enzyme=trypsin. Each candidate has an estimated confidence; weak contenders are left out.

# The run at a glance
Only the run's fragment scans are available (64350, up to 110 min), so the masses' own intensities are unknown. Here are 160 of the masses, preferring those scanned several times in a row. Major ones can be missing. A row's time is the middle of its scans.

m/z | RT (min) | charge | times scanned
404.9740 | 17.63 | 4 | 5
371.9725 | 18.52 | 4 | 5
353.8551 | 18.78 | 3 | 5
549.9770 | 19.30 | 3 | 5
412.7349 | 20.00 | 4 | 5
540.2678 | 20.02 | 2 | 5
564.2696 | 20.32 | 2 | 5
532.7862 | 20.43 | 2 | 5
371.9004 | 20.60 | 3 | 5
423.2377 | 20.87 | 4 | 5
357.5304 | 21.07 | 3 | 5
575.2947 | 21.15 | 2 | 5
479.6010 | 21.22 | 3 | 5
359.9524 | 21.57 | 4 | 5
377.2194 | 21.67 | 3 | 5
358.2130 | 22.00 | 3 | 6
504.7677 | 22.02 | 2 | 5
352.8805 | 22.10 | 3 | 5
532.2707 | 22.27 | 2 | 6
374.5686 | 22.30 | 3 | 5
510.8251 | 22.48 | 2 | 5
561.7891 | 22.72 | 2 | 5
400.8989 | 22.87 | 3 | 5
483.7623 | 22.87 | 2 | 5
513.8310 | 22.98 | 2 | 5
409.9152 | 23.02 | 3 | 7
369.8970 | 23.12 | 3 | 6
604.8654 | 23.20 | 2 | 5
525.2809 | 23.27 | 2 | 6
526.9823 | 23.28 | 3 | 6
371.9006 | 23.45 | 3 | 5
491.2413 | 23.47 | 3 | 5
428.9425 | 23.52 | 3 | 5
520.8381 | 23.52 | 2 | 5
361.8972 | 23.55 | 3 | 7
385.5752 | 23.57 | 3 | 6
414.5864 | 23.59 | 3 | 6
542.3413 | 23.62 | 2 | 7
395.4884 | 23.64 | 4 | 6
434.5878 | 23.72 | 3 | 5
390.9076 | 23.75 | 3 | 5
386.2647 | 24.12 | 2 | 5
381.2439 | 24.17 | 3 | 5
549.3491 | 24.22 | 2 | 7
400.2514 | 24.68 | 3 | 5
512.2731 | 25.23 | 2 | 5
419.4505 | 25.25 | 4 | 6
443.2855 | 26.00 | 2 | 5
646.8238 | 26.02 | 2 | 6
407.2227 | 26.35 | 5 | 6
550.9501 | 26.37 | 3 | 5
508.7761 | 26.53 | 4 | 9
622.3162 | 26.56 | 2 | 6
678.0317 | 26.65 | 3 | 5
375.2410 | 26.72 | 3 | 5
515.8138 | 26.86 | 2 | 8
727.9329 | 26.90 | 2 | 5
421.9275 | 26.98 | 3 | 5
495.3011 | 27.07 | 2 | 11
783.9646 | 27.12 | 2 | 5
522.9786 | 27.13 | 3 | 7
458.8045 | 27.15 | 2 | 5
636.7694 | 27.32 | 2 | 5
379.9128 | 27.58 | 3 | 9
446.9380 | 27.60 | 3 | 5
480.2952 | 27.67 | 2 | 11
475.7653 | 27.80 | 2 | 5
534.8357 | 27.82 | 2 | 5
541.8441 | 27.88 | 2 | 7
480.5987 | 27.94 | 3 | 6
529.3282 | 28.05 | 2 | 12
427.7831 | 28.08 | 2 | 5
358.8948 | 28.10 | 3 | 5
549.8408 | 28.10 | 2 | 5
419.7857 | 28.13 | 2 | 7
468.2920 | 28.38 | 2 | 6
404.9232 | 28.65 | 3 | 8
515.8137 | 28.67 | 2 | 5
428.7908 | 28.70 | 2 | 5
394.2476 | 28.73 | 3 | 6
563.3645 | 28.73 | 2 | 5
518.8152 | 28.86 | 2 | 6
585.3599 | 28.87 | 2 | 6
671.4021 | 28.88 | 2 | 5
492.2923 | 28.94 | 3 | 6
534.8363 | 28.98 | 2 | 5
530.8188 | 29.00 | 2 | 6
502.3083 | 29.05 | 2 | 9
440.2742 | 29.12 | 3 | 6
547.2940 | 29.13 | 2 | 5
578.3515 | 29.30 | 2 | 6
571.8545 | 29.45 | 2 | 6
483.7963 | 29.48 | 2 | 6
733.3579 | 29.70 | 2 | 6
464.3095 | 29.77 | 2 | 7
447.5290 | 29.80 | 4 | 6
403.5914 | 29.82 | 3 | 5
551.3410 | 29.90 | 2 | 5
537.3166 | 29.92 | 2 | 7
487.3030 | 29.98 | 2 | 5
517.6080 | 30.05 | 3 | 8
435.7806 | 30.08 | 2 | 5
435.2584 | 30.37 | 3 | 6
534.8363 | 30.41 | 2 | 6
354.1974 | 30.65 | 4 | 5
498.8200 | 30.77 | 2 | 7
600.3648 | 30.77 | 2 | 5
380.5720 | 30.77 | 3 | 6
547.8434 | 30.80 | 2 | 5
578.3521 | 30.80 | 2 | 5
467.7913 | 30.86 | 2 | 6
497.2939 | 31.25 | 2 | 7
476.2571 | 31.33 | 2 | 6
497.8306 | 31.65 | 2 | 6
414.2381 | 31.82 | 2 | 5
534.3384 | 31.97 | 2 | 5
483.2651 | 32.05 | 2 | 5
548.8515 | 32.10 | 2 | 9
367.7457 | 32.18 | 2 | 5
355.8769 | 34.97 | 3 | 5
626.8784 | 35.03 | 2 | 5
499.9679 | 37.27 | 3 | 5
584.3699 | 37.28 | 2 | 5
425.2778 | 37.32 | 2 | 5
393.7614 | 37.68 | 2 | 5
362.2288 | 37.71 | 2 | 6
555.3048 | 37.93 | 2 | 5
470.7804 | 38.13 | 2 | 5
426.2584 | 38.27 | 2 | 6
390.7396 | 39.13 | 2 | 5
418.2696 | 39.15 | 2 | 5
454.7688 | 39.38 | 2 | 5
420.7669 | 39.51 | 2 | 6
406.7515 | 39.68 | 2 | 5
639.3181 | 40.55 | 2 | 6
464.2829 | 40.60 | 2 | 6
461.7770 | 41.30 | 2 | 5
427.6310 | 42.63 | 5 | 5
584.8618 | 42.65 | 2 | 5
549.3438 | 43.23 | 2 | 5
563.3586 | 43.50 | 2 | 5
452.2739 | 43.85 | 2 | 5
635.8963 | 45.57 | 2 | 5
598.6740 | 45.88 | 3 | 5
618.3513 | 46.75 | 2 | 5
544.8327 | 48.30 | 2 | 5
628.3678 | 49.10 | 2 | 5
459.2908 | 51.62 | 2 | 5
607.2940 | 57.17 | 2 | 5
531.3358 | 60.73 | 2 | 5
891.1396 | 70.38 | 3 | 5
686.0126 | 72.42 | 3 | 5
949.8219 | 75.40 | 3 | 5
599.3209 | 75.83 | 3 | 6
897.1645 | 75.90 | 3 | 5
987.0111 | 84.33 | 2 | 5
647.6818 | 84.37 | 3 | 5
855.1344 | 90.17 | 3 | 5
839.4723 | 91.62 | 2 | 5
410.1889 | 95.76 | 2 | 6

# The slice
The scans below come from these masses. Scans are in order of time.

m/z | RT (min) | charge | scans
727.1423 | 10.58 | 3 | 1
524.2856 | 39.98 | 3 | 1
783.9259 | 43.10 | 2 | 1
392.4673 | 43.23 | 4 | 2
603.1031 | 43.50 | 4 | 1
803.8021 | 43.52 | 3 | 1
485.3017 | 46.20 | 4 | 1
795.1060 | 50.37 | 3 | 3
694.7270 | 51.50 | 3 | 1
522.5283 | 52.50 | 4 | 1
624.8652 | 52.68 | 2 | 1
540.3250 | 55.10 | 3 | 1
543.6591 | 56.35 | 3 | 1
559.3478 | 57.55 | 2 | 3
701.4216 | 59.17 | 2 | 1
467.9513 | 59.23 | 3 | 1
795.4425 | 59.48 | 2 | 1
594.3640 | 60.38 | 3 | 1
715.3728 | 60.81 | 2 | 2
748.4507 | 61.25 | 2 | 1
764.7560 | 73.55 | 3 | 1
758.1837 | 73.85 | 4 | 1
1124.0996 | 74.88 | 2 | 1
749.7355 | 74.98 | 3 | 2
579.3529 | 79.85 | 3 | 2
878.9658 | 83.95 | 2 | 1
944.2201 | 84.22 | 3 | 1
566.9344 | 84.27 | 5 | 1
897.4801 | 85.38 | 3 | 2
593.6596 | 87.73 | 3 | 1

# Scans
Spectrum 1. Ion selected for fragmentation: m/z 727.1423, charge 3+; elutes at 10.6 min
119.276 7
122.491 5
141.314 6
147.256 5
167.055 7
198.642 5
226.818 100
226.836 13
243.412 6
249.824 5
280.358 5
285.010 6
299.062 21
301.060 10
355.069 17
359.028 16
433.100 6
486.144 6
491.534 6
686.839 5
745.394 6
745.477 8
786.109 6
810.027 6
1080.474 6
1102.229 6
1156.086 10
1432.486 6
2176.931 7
Call: no reliable match

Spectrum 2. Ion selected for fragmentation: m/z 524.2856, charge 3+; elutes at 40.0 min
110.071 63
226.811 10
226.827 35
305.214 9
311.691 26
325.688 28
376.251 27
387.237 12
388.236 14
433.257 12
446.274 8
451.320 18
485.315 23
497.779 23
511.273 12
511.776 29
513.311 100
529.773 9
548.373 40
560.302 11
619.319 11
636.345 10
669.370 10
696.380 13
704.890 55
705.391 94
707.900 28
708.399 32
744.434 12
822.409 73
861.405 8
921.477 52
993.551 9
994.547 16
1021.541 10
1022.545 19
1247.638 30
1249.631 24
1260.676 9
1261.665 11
Call: [TMTpro]-AHHVGEW[Trp->Kynurenin]ASLR
Chance of being right: 0.90
Identified fragments: b2+ at 513.311, y7+ at 822.409, immonium H at 110.071, y8+ at 921.477, b3++ at 325.688, b1+ at 376.251, a2+ at 485.315, y5-NH3+ at 619.319, y5+ at 636.345, tag ion at 305.214, y9++ at 529.773, y4+ at 446.274

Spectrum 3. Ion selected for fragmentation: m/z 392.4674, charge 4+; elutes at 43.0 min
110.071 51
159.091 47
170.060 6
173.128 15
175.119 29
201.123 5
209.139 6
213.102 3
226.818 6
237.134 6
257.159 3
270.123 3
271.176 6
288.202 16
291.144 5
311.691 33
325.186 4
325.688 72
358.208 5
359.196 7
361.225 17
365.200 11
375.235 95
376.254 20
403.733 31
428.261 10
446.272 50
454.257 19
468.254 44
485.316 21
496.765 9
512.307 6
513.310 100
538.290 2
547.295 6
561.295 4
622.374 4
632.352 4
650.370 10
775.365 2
Against scan 2, the neutral mass is about 3.99 Da lighter. Shared peaks include that scan's b1+, b2+, b3++ and y4+. Moved by the same mass: scan 2's y5+ to 632.352.
Call: [TMTpro]-AHHVGEWASLR
Chance of being right: 0.99
Identified fragments: b2+ at 513.310, y3+ at 375.235, b3++ at 325.688, immonium H at 110.071, y4+ at 446.272, immonium W at 159.091, b6++ at 468.254, b5++ at 403.733, y1+ at 175.119, a2+ at 485.316, b1+ at 376.254, y2+ at 288.202, int(SL-CO) at 173.128, b3+ at 650.370, y4-H2O+ at 428.261, int(HV) at 237.134, y2-NH3+ at 271.176, int(HV-CO) at 209.139, int(SL) at 201.123, y3-NH3+ at 358.208, b7++ at 561.295, y5+ at 632.352, a3+ at 622.374, b2++ at 257.159

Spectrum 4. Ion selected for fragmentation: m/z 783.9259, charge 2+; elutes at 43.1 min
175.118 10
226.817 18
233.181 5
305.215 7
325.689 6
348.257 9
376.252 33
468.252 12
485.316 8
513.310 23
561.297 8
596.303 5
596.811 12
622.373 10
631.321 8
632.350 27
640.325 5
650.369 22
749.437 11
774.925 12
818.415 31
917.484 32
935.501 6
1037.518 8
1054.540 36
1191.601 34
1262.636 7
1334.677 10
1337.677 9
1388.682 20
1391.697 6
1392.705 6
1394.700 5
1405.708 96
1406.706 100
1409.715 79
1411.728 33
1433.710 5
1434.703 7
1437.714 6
The same neutral mass as scan 3, in a different charge state and at about the same time. Recurring here: scan 3's b1+, b2+, b3+, b6++, b7++, y1+ and y5+.
Call: [TMTpro]-AHHVGEWASLR
Chance of being right: 0.99
Identified fragments: y9+ at 1054.540, y10+ at 1191.601, b1+ at 376.252, y8+ at 917.484, y7+ at 818.415, y5+ at 632.350, b2+ at 513.310, b3+ at 650.369, b6++ at 468.252, b8++ at 596.811, precursor-H2O++ at 774.925, b4+ at 749.437, y1+ at 175.118, a3+ at 622.373, a1+ at 348.257, a2+ at 485.316, y9-NH3+ at 1037.518, b7++ at 561.297, b9-H2O++ at 631.321, tag ion at 305.215, b6+ at 935.501, y10++ at 596.303, b9++ at 640.325

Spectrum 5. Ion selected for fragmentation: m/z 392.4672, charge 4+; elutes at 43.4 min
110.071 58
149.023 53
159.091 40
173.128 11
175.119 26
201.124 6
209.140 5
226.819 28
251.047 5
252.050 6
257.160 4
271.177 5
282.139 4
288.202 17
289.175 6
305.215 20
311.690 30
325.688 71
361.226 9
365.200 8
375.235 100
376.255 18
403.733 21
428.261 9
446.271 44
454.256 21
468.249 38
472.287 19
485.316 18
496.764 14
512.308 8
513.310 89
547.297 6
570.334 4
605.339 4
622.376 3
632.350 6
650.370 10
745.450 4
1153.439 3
The same precursor as scan 3 and at about the same time. Recurring here: scan 3's b3++, b5++, b6++, y1+, y2+, y3+, y4+ and y5+.
Call: [TMTpro]-AHHVGEWASLR
Chance of being right: 0.99
Identified fragments: y3+ at 375.235, b2+ at 513.310, b3++ at 325.688, immonium H at 110.071, y4+ at 446.271, immonium W at 159.091, b6++ at 468.249, y1+ at 175.119, b5++ at 403.733, tag ion at 305.215, a2+ at 485.316, b1+ at 376.255, y2+ at 288.202, int(SL-CO) at 173.128, b3+ at 650.370, y4-H2O+ at 428.261, int(SL) at 201.124, y5+ at 632.350, y2-NH3+ at 271.177, b2++ at 257.160, a3+ at 622.376

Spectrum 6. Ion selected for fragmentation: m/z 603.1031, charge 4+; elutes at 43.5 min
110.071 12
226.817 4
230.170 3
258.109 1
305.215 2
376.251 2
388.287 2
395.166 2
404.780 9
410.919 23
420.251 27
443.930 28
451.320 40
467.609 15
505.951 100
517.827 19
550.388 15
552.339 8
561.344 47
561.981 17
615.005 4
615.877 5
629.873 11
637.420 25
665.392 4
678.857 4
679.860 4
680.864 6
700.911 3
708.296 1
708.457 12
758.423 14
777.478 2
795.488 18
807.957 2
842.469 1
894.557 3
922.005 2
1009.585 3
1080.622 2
Call: [TMTpro]-AK[TMTpro]PESHAADVSASVK[TMTpro]
Chance of being right: 0.99
Identified fragments: b9+++ at 505.951, b5++ at 561.344, y1+ at 451.320, b7+++ at 443.930, b6+++ at 420.251, y3+ at 637.420, b4++ at 517.827, y5+ at 795.488, b8+++ at 467.609, y2+ at 550.388, b9++ at 758.423, y4+ at 708.457, immonium H at 110.071, b6++ at 629.873, b2++ at 404.780, b5-H2O++ at 552.339, b7++ at 665.392, y11-NH3++ at 679.860, y6+ at 894.557, b8++ at 700.911, y7+ at 1009.585, tag ion at 305.215, b10++ at 807.957, y5-H2O+ at 777.478, b1+ at 376.251, int(HAAD) at 395.166, y8+ at 1080.622, b11-H2O++ at 842.469, int(AAD) at 258.109

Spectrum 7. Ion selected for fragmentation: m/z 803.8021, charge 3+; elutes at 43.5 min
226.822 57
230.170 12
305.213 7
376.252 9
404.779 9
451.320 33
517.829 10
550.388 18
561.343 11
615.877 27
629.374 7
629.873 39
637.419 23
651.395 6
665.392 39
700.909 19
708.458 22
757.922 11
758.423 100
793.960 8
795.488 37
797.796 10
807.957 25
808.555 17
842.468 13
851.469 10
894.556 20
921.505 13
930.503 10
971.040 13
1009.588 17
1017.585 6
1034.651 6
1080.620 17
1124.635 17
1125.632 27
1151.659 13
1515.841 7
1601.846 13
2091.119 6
The same neutral mass as scan 6, in a different charge state and at about the same time. The peaks in common include that scan's y1+, y2+, y3+, y4+, y5+, y6+, y7+ and y8+.
Call: [TMTpro]-AK[TMTpro]PESHAADVSASVK[TMTpro]
Chance of being right: 0.99
Identified fragments: b9++ at 758.423, b6++ at 629.873, b7++ at 665.392, y5+ at 795.488, y1+ at 451.320, b10++ at 807.957, y3+ at 637.419, y4+ at 708.458, y6+ at 894.556, b8++ at 700.909, y2+ at 550.388, y7+ at 1009.588, b2+ at 808.555, y8+ at 1080.620, b14-H2O++ at 971.040, b13-H2O++ at 921.505, y9+ at 1151.659, b11-H2O++ at 842.468, y13+ at 1601.846, b5++ at 561.343, precursor-H2O+++ at 797.796, b13++ at 930.503, b4++ at 517.829, b11++ at 851.469, b1+ at 376.252, b2++ at 404.779, b9+ at 1515.841, tag ion at 305.213, b4+ at 1034.651, y14++ at 1017.585

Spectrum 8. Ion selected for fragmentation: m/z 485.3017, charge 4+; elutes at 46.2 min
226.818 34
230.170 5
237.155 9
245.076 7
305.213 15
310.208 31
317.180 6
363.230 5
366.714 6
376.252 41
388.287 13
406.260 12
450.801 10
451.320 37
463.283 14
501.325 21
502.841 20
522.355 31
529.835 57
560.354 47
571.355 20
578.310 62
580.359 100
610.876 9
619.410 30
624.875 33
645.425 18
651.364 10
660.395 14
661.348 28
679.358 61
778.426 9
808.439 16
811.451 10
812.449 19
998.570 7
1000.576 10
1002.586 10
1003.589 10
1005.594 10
Call: [TMTpro]-APVK[TMTpro]DEAPAK[TMTpro]
Chance of being right: 0.99
Identified fragments: b5++ at 560.354, b1+ at 376.252, y1+ at 451.320, b6++ at 624.875, y3++ at 310.208, y2+ at 522.355, y3+ at 619.410, b4++ at 502.841, tag ion at 305.213, b7++ at 660.395
Probable second peptide in the scan: [TMTpro]-TGDTVTGTVRPPK[TMTpro] (4+, m/z 485.04): b2+ at 463.283, b3+ at 578.310, y3+ at 645.425, b4+ at 679.358, b5+ at 778.426

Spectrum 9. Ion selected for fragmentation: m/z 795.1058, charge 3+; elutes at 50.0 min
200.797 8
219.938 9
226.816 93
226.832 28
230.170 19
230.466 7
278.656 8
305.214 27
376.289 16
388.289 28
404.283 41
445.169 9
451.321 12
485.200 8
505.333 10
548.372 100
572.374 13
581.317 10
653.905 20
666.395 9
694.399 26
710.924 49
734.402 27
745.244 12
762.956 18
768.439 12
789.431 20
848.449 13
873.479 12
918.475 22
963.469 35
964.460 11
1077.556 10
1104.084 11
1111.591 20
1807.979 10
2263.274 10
Call: [TMTpro]-VTNDNN[Deamidated]NYYK[TMTpro]PK[TMTpro]
Chance of being right: 0.98
Identified fragments: y2+ at 548.372, y6++ at 710.924, b1+ at 404.283, b6+ at 963.469, b4+ at 734.402, tag ion at 305.214, b10++ at 918.475, y5++ at 653.905, precursor-NH3+++ at 789.431, a1+ at 376.289, b5+ at 848.449, y4++ at 572.374, y1+ at 451.321, int(NYYK[TMTpro]) at 873.479, y7++ at 768.439, b2+ at 505.333, int(TNDN) at 445.169

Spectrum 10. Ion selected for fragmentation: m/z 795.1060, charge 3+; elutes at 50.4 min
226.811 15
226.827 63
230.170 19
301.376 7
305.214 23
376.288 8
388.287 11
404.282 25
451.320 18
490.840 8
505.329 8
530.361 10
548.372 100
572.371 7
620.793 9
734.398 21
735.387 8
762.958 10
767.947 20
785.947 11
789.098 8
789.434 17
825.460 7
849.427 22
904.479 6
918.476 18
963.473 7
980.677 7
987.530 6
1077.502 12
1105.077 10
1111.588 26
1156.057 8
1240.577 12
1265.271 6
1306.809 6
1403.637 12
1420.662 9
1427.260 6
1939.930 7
The same precursor as scan 9 and at about the same time. A modification may sit on another residue here, which would move the fragments between the two sites. The peaks in common include scan 9's b1+, b2+, b4+, b6+, b10++, y1+, y2+ and y4++.
Call: [TMTpro]-VTNDN[Deamidated]NNYYK[TMTpro]PK[TMTpro]
Chance of being right: 0.99
Identified fragments: y2+ at 548.372, b1+ at 404.282, tag ion at 305.214, b5+ at 849.427, b4+ at 734.398, y7++ at 767.947, b10++ at 918.476, y1+ at 451.320, precursor-NH3+++ at 789.434, b7+ at 1077.502, b9+ at 1403.637, b8+ at 1240.577, y2-H2O+ at 530.361, precursor-H2O+++ at 789.098, y3++ at 490.840, b2+ at 505.329, a1+ at 376.288, y4++ at 572.371, y8++ at 825.460, b6+ at 963.473, y3+ at 980.677, y5+ at 1306.809

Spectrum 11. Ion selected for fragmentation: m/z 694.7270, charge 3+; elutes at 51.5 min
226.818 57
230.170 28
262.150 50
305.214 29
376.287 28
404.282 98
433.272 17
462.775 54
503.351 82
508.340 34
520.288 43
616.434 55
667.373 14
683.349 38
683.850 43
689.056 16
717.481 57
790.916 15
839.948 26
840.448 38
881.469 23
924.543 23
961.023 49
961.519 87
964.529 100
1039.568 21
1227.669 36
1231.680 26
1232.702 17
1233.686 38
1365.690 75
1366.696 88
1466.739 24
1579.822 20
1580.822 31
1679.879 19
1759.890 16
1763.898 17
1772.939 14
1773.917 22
Call: [TMTpro]-VVLTPNDDTK[TMTpro]ESR
Chance of being right: 0.99
Identified fragments: b1+ at 404.282, y9+ 13C at 1366.696, b2+ at 503.351, y9+ at 1365.690, b4+ at 717.481, b3+ at 616.434, y5++ at 462.775, y2+ at 262.150, y9++ 13C at 683.850, y6++ at 520.288, y9++ at 683.349, y12++ 13C at 840.448, y11+ 13C at 1580.822, tag ion at 305.214, a1+ at 376.287, y12++ at 839.948, y10+ at 1466.739, y5+ at 924.543, y6+ at 1039.568, y11+ at 1579.822, precursor-NH3+++ at 689.056

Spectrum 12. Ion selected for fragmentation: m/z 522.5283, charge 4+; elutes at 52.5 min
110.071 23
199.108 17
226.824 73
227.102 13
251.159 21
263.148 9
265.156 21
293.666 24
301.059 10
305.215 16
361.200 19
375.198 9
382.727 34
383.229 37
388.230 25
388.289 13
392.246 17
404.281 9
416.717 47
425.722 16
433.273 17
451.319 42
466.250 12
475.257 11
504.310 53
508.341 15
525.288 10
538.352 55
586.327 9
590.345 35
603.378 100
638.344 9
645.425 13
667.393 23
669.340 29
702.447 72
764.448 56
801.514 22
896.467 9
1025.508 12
Call: [TMTpro]-SHGYTVIENLGSHGVGR
Chance of being right: 0.99
Identified fragments: b5-H2O++ at 416.717, y7+ at 669.340, y4+ at 388.230, b3++ at 293.666, immonium H at 110.071, b2++ at 265.156, b1+ at 392.246, tag ion at 305.215, b5++ at 425.722, b6-H2O++ at 466.250, y10+ at 1025.508, b6++ at 475.257, y5+ at 525.288, b3+ at 586.327, y5++ at 263.148, b4++ at 375.198, y9+ at 896.467

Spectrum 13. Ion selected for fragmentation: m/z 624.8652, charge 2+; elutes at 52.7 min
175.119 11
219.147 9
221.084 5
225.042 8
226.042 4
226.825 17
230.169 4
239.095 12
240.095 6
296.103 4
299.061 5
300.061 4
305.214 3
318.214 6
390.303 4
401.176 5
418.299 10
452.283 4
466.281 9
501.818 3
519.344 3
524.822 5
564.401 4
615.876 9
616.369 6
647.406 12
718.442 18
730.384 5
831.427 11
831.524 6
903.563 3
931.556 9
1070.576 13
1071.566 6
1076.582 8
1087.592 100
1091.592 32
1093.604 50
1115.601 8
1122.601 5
Call: [TMTpro]-LTQALNER
Chance of being right: 0.99
Identified fragments: b4+ at 718.442, b3+ at 647.406, y1+ at 175.119, y7+ at 831.427, b1+ at 418.299, b5+ at 831.524, y6+ at 730.384, y3-NH3+ at 401.176, a1+ at 390.303, tag ion at 305.214, b2+ at 519.344

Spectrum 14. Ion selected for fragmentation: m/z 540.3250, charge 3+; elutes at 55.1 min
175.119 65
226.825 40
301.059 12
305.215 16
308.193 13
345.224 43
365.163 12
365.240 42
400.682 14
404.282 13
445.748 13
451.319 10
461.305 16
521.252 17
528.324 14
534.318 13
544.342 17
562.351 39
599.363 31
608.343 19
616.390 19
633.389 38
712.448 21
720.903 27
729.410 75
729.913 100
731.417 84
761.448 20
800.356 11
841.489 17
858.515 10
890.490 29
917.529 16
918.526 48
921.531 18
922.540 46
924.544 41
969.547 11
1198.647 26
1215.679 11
Call: [TMTpro]-VGTAQELATLRR
Chance of being right: 0.99
Identified fragments: y1+ at 175.119, y6++ at 365.240, b3+ at 562.351, b4+ at 633.389, y5-NH3+ at 599.363, b6+ at 890.490, y11-NH3+ at 1198.647, y6-NH3+ at 712.448, b5+ at 761.448, y11++ at 608.343, y5+ at 616.390, b3-H2O+ at 544.342, y7-NH3+ at 841.489, tag ion at 305.215, b2+ at 461.305, y4-NH3+ at 528.324, b1+ at 404.282, precursor-H2O+++ at 534.318, y11+ at 1215.679, y8-NH3+ at 969.547, y7+ at 858.515

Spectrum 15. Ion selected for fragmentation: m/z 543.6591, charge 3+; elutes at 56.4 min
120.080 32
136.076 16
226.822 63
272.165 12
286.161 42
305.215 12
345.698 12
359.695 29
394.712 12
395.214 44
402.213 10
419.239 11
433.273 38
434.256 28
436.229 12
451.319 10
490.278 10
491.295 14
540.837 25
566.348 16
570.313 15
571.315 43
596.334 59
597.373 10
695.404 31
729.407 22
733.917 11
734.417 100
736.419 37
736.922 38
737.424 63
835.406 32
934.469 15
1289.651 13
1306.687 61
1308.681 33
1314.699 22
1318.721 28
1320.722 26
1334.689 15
Call: [TMTpro]-EDK[TMTpro]VIFGGR
Chance of being right: 0.90
Identified fragments: immonium F at 120.080, b1+ at 434.256, b3++ at 491.295, y4+ at 436.229, tag ion at 305.215, b5++ at 597.373

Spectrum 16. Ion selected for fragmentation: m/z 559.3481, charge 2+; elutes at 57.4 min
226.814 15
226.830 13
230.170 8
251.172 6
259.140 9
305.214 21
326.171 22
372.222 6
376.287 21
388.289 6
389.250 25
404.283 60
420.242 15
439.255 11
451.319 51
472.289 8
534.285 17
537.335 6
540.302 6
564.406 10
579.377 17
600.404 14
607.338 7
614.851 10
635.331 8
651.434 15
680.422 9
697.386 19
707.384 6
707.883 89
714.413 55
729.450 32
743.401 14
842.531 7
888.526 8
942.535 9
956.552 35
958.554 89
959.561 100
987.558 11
Call: [TMTpro]-VPVELTR
Chance of being right: 0.50
Identified fragments: b1+ at 404.283, y6+ at 714.413, b4+ at 729.450, y3+ at 389.250, int(PVE) at 326.171, tag ion at 305.214, a1+ at 376.287, y6-NH3+ at 697.386, b3+ at 600.404, int(PVEL) at 439.255, y2-NH3+ at 259.140, b5+ at 842.531, y3-NH3+ at 372.222, int(PVELT) at 540.302

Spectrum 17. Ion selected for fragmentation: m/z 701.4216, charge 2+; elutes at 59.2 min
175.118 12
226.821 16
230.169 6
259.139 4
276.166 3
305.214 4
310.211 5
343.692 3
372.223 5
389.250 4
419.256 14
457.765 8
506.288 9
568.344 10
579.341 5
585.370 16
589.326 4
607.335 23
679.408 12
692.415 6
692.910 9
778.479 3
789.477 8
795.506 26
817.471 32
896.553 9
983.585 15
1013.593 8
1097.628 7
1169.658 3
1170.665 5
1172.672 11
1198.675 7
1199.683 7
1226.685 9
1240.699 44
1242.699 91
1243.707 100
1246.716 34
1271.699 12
Call: [TMTpro]-NSTPIPVITR
Chance of being right: 0.99
Identified fragments: b5+ at 817.471, y7+ at 795.506, b3+ at 607.335, y5+ at 585.370, y9+ at 983.585, b1+ at 419.256, y1+ at 175.118, y5-NH3+ at 568.344, b2+ at 506.288, y8+ at 896.553, precursor-NH3++ at 692.910, a5+ at 789.477, b7+ at 1013.593, precursor-H2O++ at 692.415, int(IPV) at 310.211, a3+ at 579.341, y3-NH3+ at 372.223, y2-NH3+ at 259.139, y3+ at 389.250, b3-H2O+ at 589.326, tag ion at 305.214, y7-NH3+ at 778.479, y2+ at 276.166

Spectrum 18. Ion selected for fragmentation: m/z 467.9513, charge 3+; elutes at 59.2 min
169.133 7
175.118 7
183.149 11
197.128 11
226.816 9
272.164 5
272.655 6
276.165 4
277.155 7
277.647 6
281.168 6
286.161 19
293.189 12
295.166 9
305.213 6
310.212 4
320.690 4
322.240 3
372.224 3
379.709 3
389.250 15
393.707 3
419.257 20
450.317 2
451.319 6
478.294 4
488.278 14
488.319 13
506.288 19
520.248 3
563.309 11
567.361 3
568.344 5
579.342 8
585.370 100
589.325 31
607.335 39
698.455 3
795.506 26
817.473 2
The same neutral mass as scan 17, in a different charge state and at about the same time. The peaks in common include that scan's b2+, b3+, b5+, y1+, y2+, y3+, y5+ and y7+.
Call: [TMTpro]-NSTPIPVITR
Chance of being right: 0.99
Identified fragments: y5+ at 585.370, b3+ at 607.335, b3-H2O+ at 589.325, y7+ at 795.506, b1+ at 419.257, b2+ at 506.288, y3+ at 389.250, b2-H2O+ at 488.278, y4+ at 488.319, y5++ at 293.189, int(PV) at 197.128, a3+ at 579.342, y1+ at 175.118, int(PV-CO) at 169.133, tag ion at 305.213, y5-NH3+ at 568.344, int(IPV) at 310.212, y2+ at 276.165, a2+ at 478.294, y6+ at 698.455, y5-H2O+ at 567.361, y3-NH3+ at 372.224, b5+ at 817.473

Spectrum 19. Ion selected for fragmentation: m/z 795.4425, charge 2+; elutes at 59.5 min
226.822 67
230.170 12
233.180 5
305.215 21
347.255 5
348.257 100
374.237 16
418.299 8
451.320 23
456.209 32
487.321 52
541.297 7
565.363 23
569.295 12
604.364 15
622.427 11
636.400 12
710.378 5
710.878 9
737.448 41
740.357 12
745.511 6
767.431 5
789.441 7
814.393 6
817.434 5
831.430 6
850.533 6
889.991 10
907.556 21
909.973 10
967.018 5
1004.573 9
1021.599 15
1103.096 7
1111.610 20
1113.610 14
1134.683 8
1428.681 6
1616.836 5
Call: [TMTpro]-C[Trioxidation]INGITANK[TMTpro]
Chance of being right: 0.90
Identified fragments: y4+ at 737.448, b1+ at 456.209, y1+ at 451.320, y2+ at 565.363, tag ion at 305.215, y6+ at 907.556, y7+ at 1021.599, y3+ at 636.400, b4+ at 740.357, b2+ at 569.295, y7-NH3+ at 1004.573, y8+ at 1134.683, a2+ at 541.297, y5+ at 850.533

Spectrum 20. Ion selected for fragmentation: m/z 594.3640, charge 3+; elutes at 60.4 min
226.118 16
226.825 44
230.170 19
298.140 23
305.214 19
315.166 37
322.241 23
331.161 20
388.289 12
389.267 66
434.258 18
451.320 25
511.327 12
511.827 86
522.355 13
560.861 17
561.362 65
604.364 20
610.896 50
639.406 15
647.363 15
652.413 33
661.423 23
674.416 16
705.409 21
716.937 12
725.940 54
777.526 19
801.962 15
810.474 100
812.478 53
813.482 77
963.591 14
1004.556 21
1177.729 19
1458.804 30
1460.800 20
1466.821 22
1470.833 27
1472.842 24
Call: [TMTpro]-EGITIADAVK[TMTpro]R
Chance of being right: 0.99
Identified fragments: y4++ at 389.267, b4+ at 705.409, b7+ at 1004.556, b3+ at 604.364, tag ion at 305.214, y4+ at 777.526, y8+ at 1177.729, b1+ at 434.258, y10++ at 674.416, y6+ at 963.591

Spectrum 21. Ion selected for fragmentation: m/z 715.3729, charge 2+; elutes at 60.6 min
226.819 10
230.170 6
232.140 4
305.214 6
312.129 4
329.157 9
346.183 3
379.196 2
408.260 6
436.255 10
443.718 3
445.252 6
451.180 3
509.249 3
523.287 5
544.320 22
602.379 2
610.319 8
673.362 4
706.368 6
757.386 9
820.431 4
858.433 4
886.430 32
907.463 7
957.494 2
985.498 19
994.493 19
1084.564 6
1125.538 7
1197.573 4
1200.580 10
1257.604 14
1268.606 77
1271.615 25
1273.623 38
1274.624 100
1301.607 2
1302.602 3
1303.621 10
Call: [TMTpro]-MSSFEVVNGR
Chance of being right: 0.99
Identified fragments: b5+ at 886.430, y5+ at 544.320, y9+ at 994.493, b6+ at 985.498, b1+ at 436.255, b4+ at 757.386, y3-NH3+ at 329.157, b3+ at 610.319, y8+ at 907.463, b7+ at 1084.564, tag ion at 305.214, precursor-H2O++ at 706.368, y4+ at 445.252, a1+ at 408.260, b2+ at 523.287, y7+ at 820.431, y2+ at 232.140, y6+ at 673.362, a5+ at 858.433, y3+ at 346.183, int(SSFE) at 451.180

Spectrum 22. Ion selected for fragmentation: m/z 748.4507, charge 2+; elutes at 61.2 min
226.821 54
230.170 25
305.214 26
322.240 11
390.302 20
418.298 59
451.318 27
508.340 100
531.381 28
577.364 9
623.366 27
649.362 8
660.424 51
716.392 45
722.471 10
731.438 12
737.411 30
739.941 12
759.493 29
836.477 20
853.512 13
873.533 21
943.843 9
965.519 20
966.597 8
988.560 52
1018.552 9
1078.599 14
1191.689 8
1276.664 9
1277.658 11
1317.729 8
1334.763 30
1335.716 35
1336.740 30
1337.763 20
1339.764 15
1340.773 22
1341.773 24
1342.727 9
Call: [TMTpro]-LIEVNN[Deamidated]GK[TMTpro]
Chance of being right: 0.99
Identified fragments: y2+ at 508.340, b1+ at 418.298, b6+ at 988.560, b3+ at 660.424, y4+ at 737.411, b4+ at 759.493, b2+ at 531.381, y1+ at 451.318, y3+ at 623.366, tag ion at 305.214, b5+ at 873.533, y6+ at 965.519, a1+ at 390.302, y5+ at 836.477, y7+ at 1078.599, precursor-NH3++ at 739.941

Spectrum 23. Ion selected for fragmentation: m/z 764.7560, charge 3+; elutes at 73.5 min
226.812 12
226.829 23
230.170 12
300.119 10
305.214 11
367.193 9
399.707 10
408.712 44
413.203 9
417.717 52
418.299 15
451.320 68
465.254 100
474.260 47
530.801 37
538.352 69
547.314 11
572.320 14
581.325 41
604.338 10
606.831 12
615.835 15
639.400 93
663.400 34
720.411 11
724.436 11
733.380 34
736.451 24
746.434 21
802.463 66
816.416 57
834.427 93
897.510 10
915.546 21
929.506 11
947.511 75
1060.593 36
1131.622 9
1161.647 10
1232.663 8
Call: [TMTpro]-AGNGETILTSELYTSK[TMTpro]
Chance of being right: 0.99
Identified fragments: y3+ at 639.400, b6+ at 834.427, b7+ at 947.511, y2+ at 538.352, y1+ at 451.320, y4+ at 802.463, b6-H2O+ at 816.416, b8+ at 1060.593, b5+ at 733.380, y5+ at 915.546, tag ion at 305.214, b3+ at 547.314, b7-H2O+ at 929.506, b4+ at 604.338, b9+ at 1161.647, y7+ at 1131.622, y8+ at 1232.663

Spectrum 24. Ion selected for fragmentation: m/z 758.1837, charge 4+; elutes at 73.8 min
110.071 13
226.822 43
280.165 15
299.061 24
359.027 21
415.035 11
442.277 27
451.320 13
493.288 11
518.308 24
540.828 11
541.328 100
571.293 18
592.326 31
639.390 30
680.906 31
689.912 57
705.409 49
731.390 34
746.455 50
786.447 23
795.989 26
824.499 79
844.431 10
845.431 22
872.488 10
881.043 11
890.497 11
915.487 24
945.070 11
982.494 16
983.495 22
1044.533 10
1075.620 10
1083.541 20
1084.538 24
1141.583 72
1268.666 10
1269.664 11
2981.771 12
Call: [TMTpro]-EQSK[TMTpro]PVTIVGLQPEEGSSIPGIR
Chance of being right: 0.99
Identified fragments: b4++ at 541.328, b10++ at 824.499, y11+ at 1141.583, b7++ at 689.912, b8++ at 746.455, b7-H2O++ at 680.906, b6++ at 639.390, y4+ at 442.277, b9++ at 795.989, y9+ at 915.487, y8+ at 786.447, y11++ at 571.293, b12++ at 945.070, b11++ at 881.043, y10+ at 1044.533
Probable second peptide in the scan: [TMTpro]-ASEIPSIAITHNPDVFPR (3+, m/z 756.75): y4+ at 518.308, b3+ at 592.326, b4+ at 705.409, y7+ at 844.431

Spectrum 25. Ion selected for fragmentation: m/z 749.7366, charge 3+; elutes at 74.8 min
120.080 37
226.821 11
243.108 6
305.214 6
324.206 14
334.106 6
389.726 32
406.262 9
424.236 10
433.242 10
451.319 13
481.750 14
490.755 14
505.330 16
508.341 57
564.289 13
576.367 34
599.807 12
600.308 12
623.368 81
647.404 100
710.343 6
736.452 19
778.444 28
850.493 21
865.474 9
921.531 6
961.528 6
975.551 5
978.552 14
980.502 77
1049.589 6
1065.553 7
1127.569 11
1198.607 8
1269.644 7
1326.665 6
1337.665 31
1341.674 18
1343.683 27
Call: [TMTpro]-TVAAMSDFAAGANIDGK[TMTpro]
Chance of being right: 0.99
Identified fragments: b4+ at 647.404, y3+ at 623.368, b7+ at 980.502, y2+ at 508.341, immonium F at 120.080, b3+ at 576.367, b5+ at 778.444, y5+ at 850.493, y4+ at 736.452, b2+ at 505.330, y7+ at 978.552, y1+ at 451.319, b8+ at 1127.569, b1+ at 406.262, b6+ at 865.474, b9+ at 1198.607, b10+ at 1269.644, int(MSD) at 334.106, y6+ at 921.531, tag ion at 305.214, int(GAN) at 243.108, b11+ at 1326.665, y7-NH3+ at 961.528, y8+ at 1049.589

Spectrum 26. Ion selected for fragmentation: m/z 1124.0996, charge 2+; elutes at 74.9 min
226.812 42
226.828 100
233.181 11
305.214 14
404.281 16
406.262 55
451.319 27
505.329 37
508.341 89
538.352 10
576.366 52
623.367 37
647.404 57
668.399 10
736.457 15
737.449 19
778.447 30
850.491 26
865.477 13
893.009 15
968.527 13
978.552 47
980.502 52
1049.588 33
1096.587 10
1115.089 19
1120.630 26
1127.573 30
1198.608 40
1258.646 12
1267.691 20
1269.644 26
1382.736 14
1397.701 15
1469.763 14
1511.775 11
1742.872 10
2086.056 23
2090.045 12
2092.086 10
Same neutral mass as scan 25, at another charge and at about the same time. Recurring here: that scan's b10+, y1+, y2+, y3+, y4+, y5+, y7+ and y8+.
Call: [TMTpro]-TVAAMSDFAAGANIDGK[TMTpro]
Chance of being right: 0.99
Identified fragments: y2+ at 508.341, b4+ at 647.404, b1+ at 406.262, b3+ at 576.366, b7+ at 980.502, y7+ at 978.552, b9+ at 1198.608, b2+ at 505.329, y3+ at 623.367, y8+ at 1049.588, b8+ at 1127.573, b5+ at 778.447, y1+ at 451.319, b10+ at 1269.644, y5+ at 850.491, y9+ at 1120.630, y10+ at 1267.691, precursor-H2O++ at 1115.089, y4+ at 736.457, b12+ at 1397.701, tag ion at 305.214, y12+ at 1469.763, b6+ at 865.477, y15+ at 1742.872

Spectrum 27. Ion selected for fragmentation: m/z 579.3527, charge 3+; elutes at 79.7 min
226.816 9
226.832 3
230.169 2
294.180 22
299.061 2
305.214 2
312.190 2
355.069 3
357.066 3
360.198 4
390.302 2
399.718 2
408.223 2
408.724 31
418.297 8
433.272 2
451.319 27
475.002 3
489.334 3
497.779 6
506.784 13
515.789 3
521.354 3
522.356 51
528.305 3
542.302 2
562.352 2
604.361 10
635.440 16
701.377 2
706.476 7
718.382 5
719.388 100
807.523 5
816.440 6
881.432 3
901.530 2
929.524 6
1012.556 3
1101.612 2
Call: [TMTpro]-IADDPLTAIAK[TMTpro]
Chance of being right: 0.99
Identified fragments: b4+ at 719.388, y2+ at 522.356, y1+ at 451.319, int(PLT-H2O) at 294.180, y3+ at 635.440, b3+ at 604.361, b1+ at 418.297, y4+ at 706.476, b6+ at 929.524, b5+ at 816.440, y5+ at 807.523, b7-H2O+ at 1012.556, b2+ at 489.334, int(PLT) at 312.190, tag ion at 305.214, a1+ at 390.302, a6+ at 901.530, b4-H2O+ at 701.377, b8+ at 1101.612

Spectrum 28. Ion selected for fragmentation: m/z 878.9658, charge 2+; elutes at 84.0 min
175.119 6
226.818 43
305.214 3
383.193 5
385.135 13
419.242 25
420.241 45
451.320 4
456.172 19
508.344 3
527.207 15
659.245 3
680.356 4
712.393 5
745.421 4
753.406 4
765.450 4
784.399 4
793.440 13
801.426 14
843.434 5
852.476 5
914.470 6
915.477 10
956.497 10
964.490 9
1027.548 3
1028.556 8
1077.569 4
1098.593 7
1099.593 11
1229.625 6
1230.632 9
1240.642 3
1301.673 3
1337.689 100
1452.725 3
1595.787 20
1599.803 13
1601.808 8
Call: [TMTpro]-DPYLYPGLDIMR
Chance of being right: 0.99
Identified fragments: y11+ at 1337.689, b1+ at 420.241, y3+ at 419.242, y7+ at 801.426, b4+ at 793.440, b5+ at 956.497, y8+ at 964.490, y1+ at 175.119, int(PGLD) at 383.193, y9+ at 1077.569, a4+ at 765.450, y7-NH3+ at 784.399, b3+ at 680.356, tag ion at 305.214, y10+ at 1240.642

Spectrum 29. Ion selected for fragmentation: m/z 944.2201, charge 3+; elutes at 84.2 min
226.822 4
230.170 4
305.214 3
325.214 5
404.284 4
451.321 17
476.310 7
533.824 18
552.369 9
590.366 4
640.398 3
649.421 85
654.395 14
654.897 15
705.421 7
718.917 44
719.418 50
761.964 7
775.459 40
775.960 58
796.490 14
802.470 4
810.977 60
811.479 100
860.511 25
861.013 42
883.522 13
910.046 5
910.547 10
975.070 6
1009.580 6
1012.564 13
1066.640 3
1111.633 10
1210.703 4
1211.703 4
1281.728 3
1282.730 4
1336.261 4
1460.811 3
Call: [TMTpro]-VK[TMTpro]DDLQELAVVESFPTK[TMTpro]
Chance of being right: 0.99
Identified fragments: b9++ 13C at 811.479, y3+ at 649.421, b9++ at 810.977, b8++ 13C at 775.960, b7++ 13C at 719.418, b7++ at 718.917, b10++ 13C at 861.013, b8++ at 775.459, b10++ at 860.511, b4++ at 533.824, y1+ at 451.321, b6++ 13C at 654.897, y4+ at 796.490, b6++ at 654.395, y5+ at 883.522, y6+ at 1012.564, y7+ at 1111.633, y2+ at 552.369, b3++ at 476.310, b13-NH3++ at 1009.580, y3++ at 325.214, b11++ at 910.046, b5++ at 590.366, b9-NH3++ at 802.470, b1+ at 404.284, y9+ 13C at 1282.730, y8+ 13C at 1211.703, y8+ at 1210.703, tag ion at 305.214, y9+ at 1281.728, b4+ at 1066.640

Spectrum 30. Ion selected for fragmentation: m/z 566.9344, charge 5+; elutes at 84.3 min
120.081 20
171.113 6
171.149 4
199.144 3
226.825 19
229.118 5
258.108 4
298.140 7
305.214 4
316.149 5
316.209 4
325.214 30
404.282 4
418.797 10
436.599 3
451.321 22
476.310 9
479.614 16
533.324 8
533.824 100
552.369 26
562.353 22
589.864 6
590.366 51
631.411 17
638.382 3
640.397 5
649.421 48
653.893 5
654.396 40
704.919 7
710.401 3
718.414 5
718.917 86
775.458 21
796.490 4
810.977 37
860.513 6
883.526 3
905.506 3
Same neutral mass as scan 29, in a different charge state and at about the same time. The peaks in common include that scan's b9++, b10++, y1+, y2+, y3+, y3++, y4+ and y5+.
Call: [TMTpro]-VK[TMTpro]DDLQELAVVESFPTK[TMTpro]
Chance of being right: 0.99
Identified fragments: b4++ at 533.824, b7++ at 718.917, b5++ at 590.366, y3+ at 649.421, b6++ at 654.396, b9++ at 810.977, y3++ at 325.214, y2+ at 552.369, y1+ at 451.321, b8++ at 775.458, immonium F at 120.081, y3-H2O+ at 631.411, b2++ at 418.797, b3++ at 476.310, int(VES-H2O) at 298.140, b10++ at 860.513, int(AV) at 171.113, int(DL) at 229.118, int(VES) at 316.149, b1+ at 404.282, y3-H2O++ at 316.209, int(QE) at 258.108, y4+ at 796.490, tag ion at 305.214, int(VV-CO) at 171.149, b7-NH3++ at 710.401, y5+ at 883.526, int(VV) at 199.144

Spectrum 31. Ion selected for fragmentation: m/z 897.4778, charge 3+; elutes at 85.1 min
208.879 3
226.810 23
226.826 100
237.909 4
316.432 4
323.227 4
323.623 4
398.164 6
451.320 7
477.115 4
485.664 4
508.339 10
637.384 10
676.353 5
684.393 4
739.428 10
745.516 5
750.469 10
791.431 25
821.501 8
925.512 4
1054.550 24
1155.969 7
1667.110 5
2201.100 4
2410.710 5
Call: [TMTpro]-VYTAWEPN[Deamidated]GQLAAYAIEGK[TMTpro]
Chance of being right: 0.85
Identified fragments: b6+ at 1054.550, y3+ at 637.384, y2+ at 508.339, b4+ at 739.428, y4+ at 750.469, y5+ at 821.501, y1+ at 451.320, int(PN[Deamidated]GQ) at 398.164, b5+ at 925.512, y10++ at 684.393

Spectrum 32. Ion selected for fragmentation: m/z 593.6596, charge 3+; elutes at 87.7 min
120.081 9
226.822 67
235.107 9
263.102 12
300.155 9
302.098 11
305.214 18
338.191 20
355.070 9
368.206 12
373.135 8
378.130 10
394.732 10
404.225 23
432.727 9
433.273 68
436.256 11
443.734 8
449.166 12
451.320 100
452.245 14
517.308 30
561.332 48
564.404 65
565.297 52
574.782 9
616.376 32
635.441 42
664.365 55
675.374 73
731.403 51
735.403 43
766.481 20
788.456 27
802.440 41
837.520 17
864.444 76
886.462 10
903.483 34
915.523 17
Call: [TMTpro]-MEVAELADVLTQR
Chance of being right: 0.99
Identified fragments: b5+ at 864.444, b3+ at 664.365, b2+ at 565.297, y6+ at 731.403, b4+ at 735.403, y7+ at 802.440, y5+ at 616.376, y4+ at 517.308, y3+ at 404.225, tag ion at 305.214, y8+ at 915.523, b1+ at 436.256, int(EVA) at 300.155

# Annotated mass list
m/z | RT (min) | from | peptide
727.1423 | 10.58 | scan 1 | not assigned
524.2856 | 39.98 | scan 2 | [TMTpro]-AHHVGEW[Trp->Kynurenin]ASLR
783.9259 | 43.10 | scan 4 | [TMTpro]-AHHVGEWASLR
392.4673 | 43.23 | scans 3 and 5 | [TMTpro]-AHHVGEWASLR
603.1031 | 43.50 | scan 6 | [TMTpro]-AK[TMTpro]PESHAADVSASVK[TMTpro]
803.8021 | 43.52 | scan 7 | [TMTpro]-AK[TMTpro]PESHAADVSASVK[TMTpro]
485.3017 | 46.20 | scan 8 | [TMTpro]-APVK[TMTpro]DEAPAK[TMTpro]
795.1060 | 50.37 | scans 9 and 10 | [TMTpro]-VTNDN[Deamidated]NNYYK[TMTpro]PK[TMTpro]
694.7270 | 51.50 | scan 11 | [TMTpro]-VVLTPNDDTK[TMTpro]ESR
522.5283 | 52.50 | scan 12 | [TMTpro]-SHGYTVIENLGSHGVGR
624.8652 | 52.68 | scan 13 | [TMTpro]-LTQALNER
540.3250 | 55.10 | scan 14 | [TMTpro]-VGTAQELATLRR
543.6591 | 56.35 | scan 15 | [TMTpro]-EDK[TMTpro]VIFGGR
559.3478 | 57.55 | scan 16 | [TMTpro]-VPVELTR (only a guess)
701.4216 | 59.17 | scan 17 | [TMTpro]-NSTPIPVITR
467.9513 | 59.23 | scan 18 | [TMTpro]-NSTPIPVITR
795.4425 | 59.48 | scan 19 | [TMTpro]-C[Trioxidation]INGITANK[TMTpro]
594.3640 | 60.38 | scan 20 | [TMTpro]-EGITIADAVK[TMTpro]R
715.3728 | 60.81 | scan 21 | [TMTpro]-MSSFEVVNGR
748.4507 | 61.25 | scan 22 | [TMTpro]-LIEVNN[Deamidated]GK[TMTpro]
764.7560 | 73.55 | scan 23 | [TMTpro]-AGNGETILTSELYTSK[TMTpro]
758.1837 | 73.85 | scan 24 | [TMTpro]-EQSK[TMTpro]PVTIVGLQPEEGSSIPGIR
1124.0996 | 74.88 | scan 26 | [TMTpro]-TVAAMSDFAAGANIDGK[TMTpro]
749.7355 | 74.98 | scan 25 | [TMTpro]-TVAAMSDFAAGANIDGK[TMTpro]
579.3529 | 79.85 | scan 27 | [TMTpro]-IADDPLTAIAK[TMTpro]
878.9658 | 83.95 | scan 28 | [TMTpro]-DPYLYPGLDIMR
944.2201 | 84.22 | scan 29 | [TMTpro]-VK[TMTpro]DDLQELAVVESFPTK[TMTpro]
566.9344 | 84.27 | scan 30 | [TMTpro]-VK[TMTpro]DDLQELAVVESFPTK[TMTpro]
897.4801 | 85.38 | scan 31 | [TMTpro]-VYTAWEPN[Deamidated]GQLAAYAIEGK[TMTpro]
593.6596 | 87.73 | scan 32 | [TMTpro]-MEVAELADVLTQR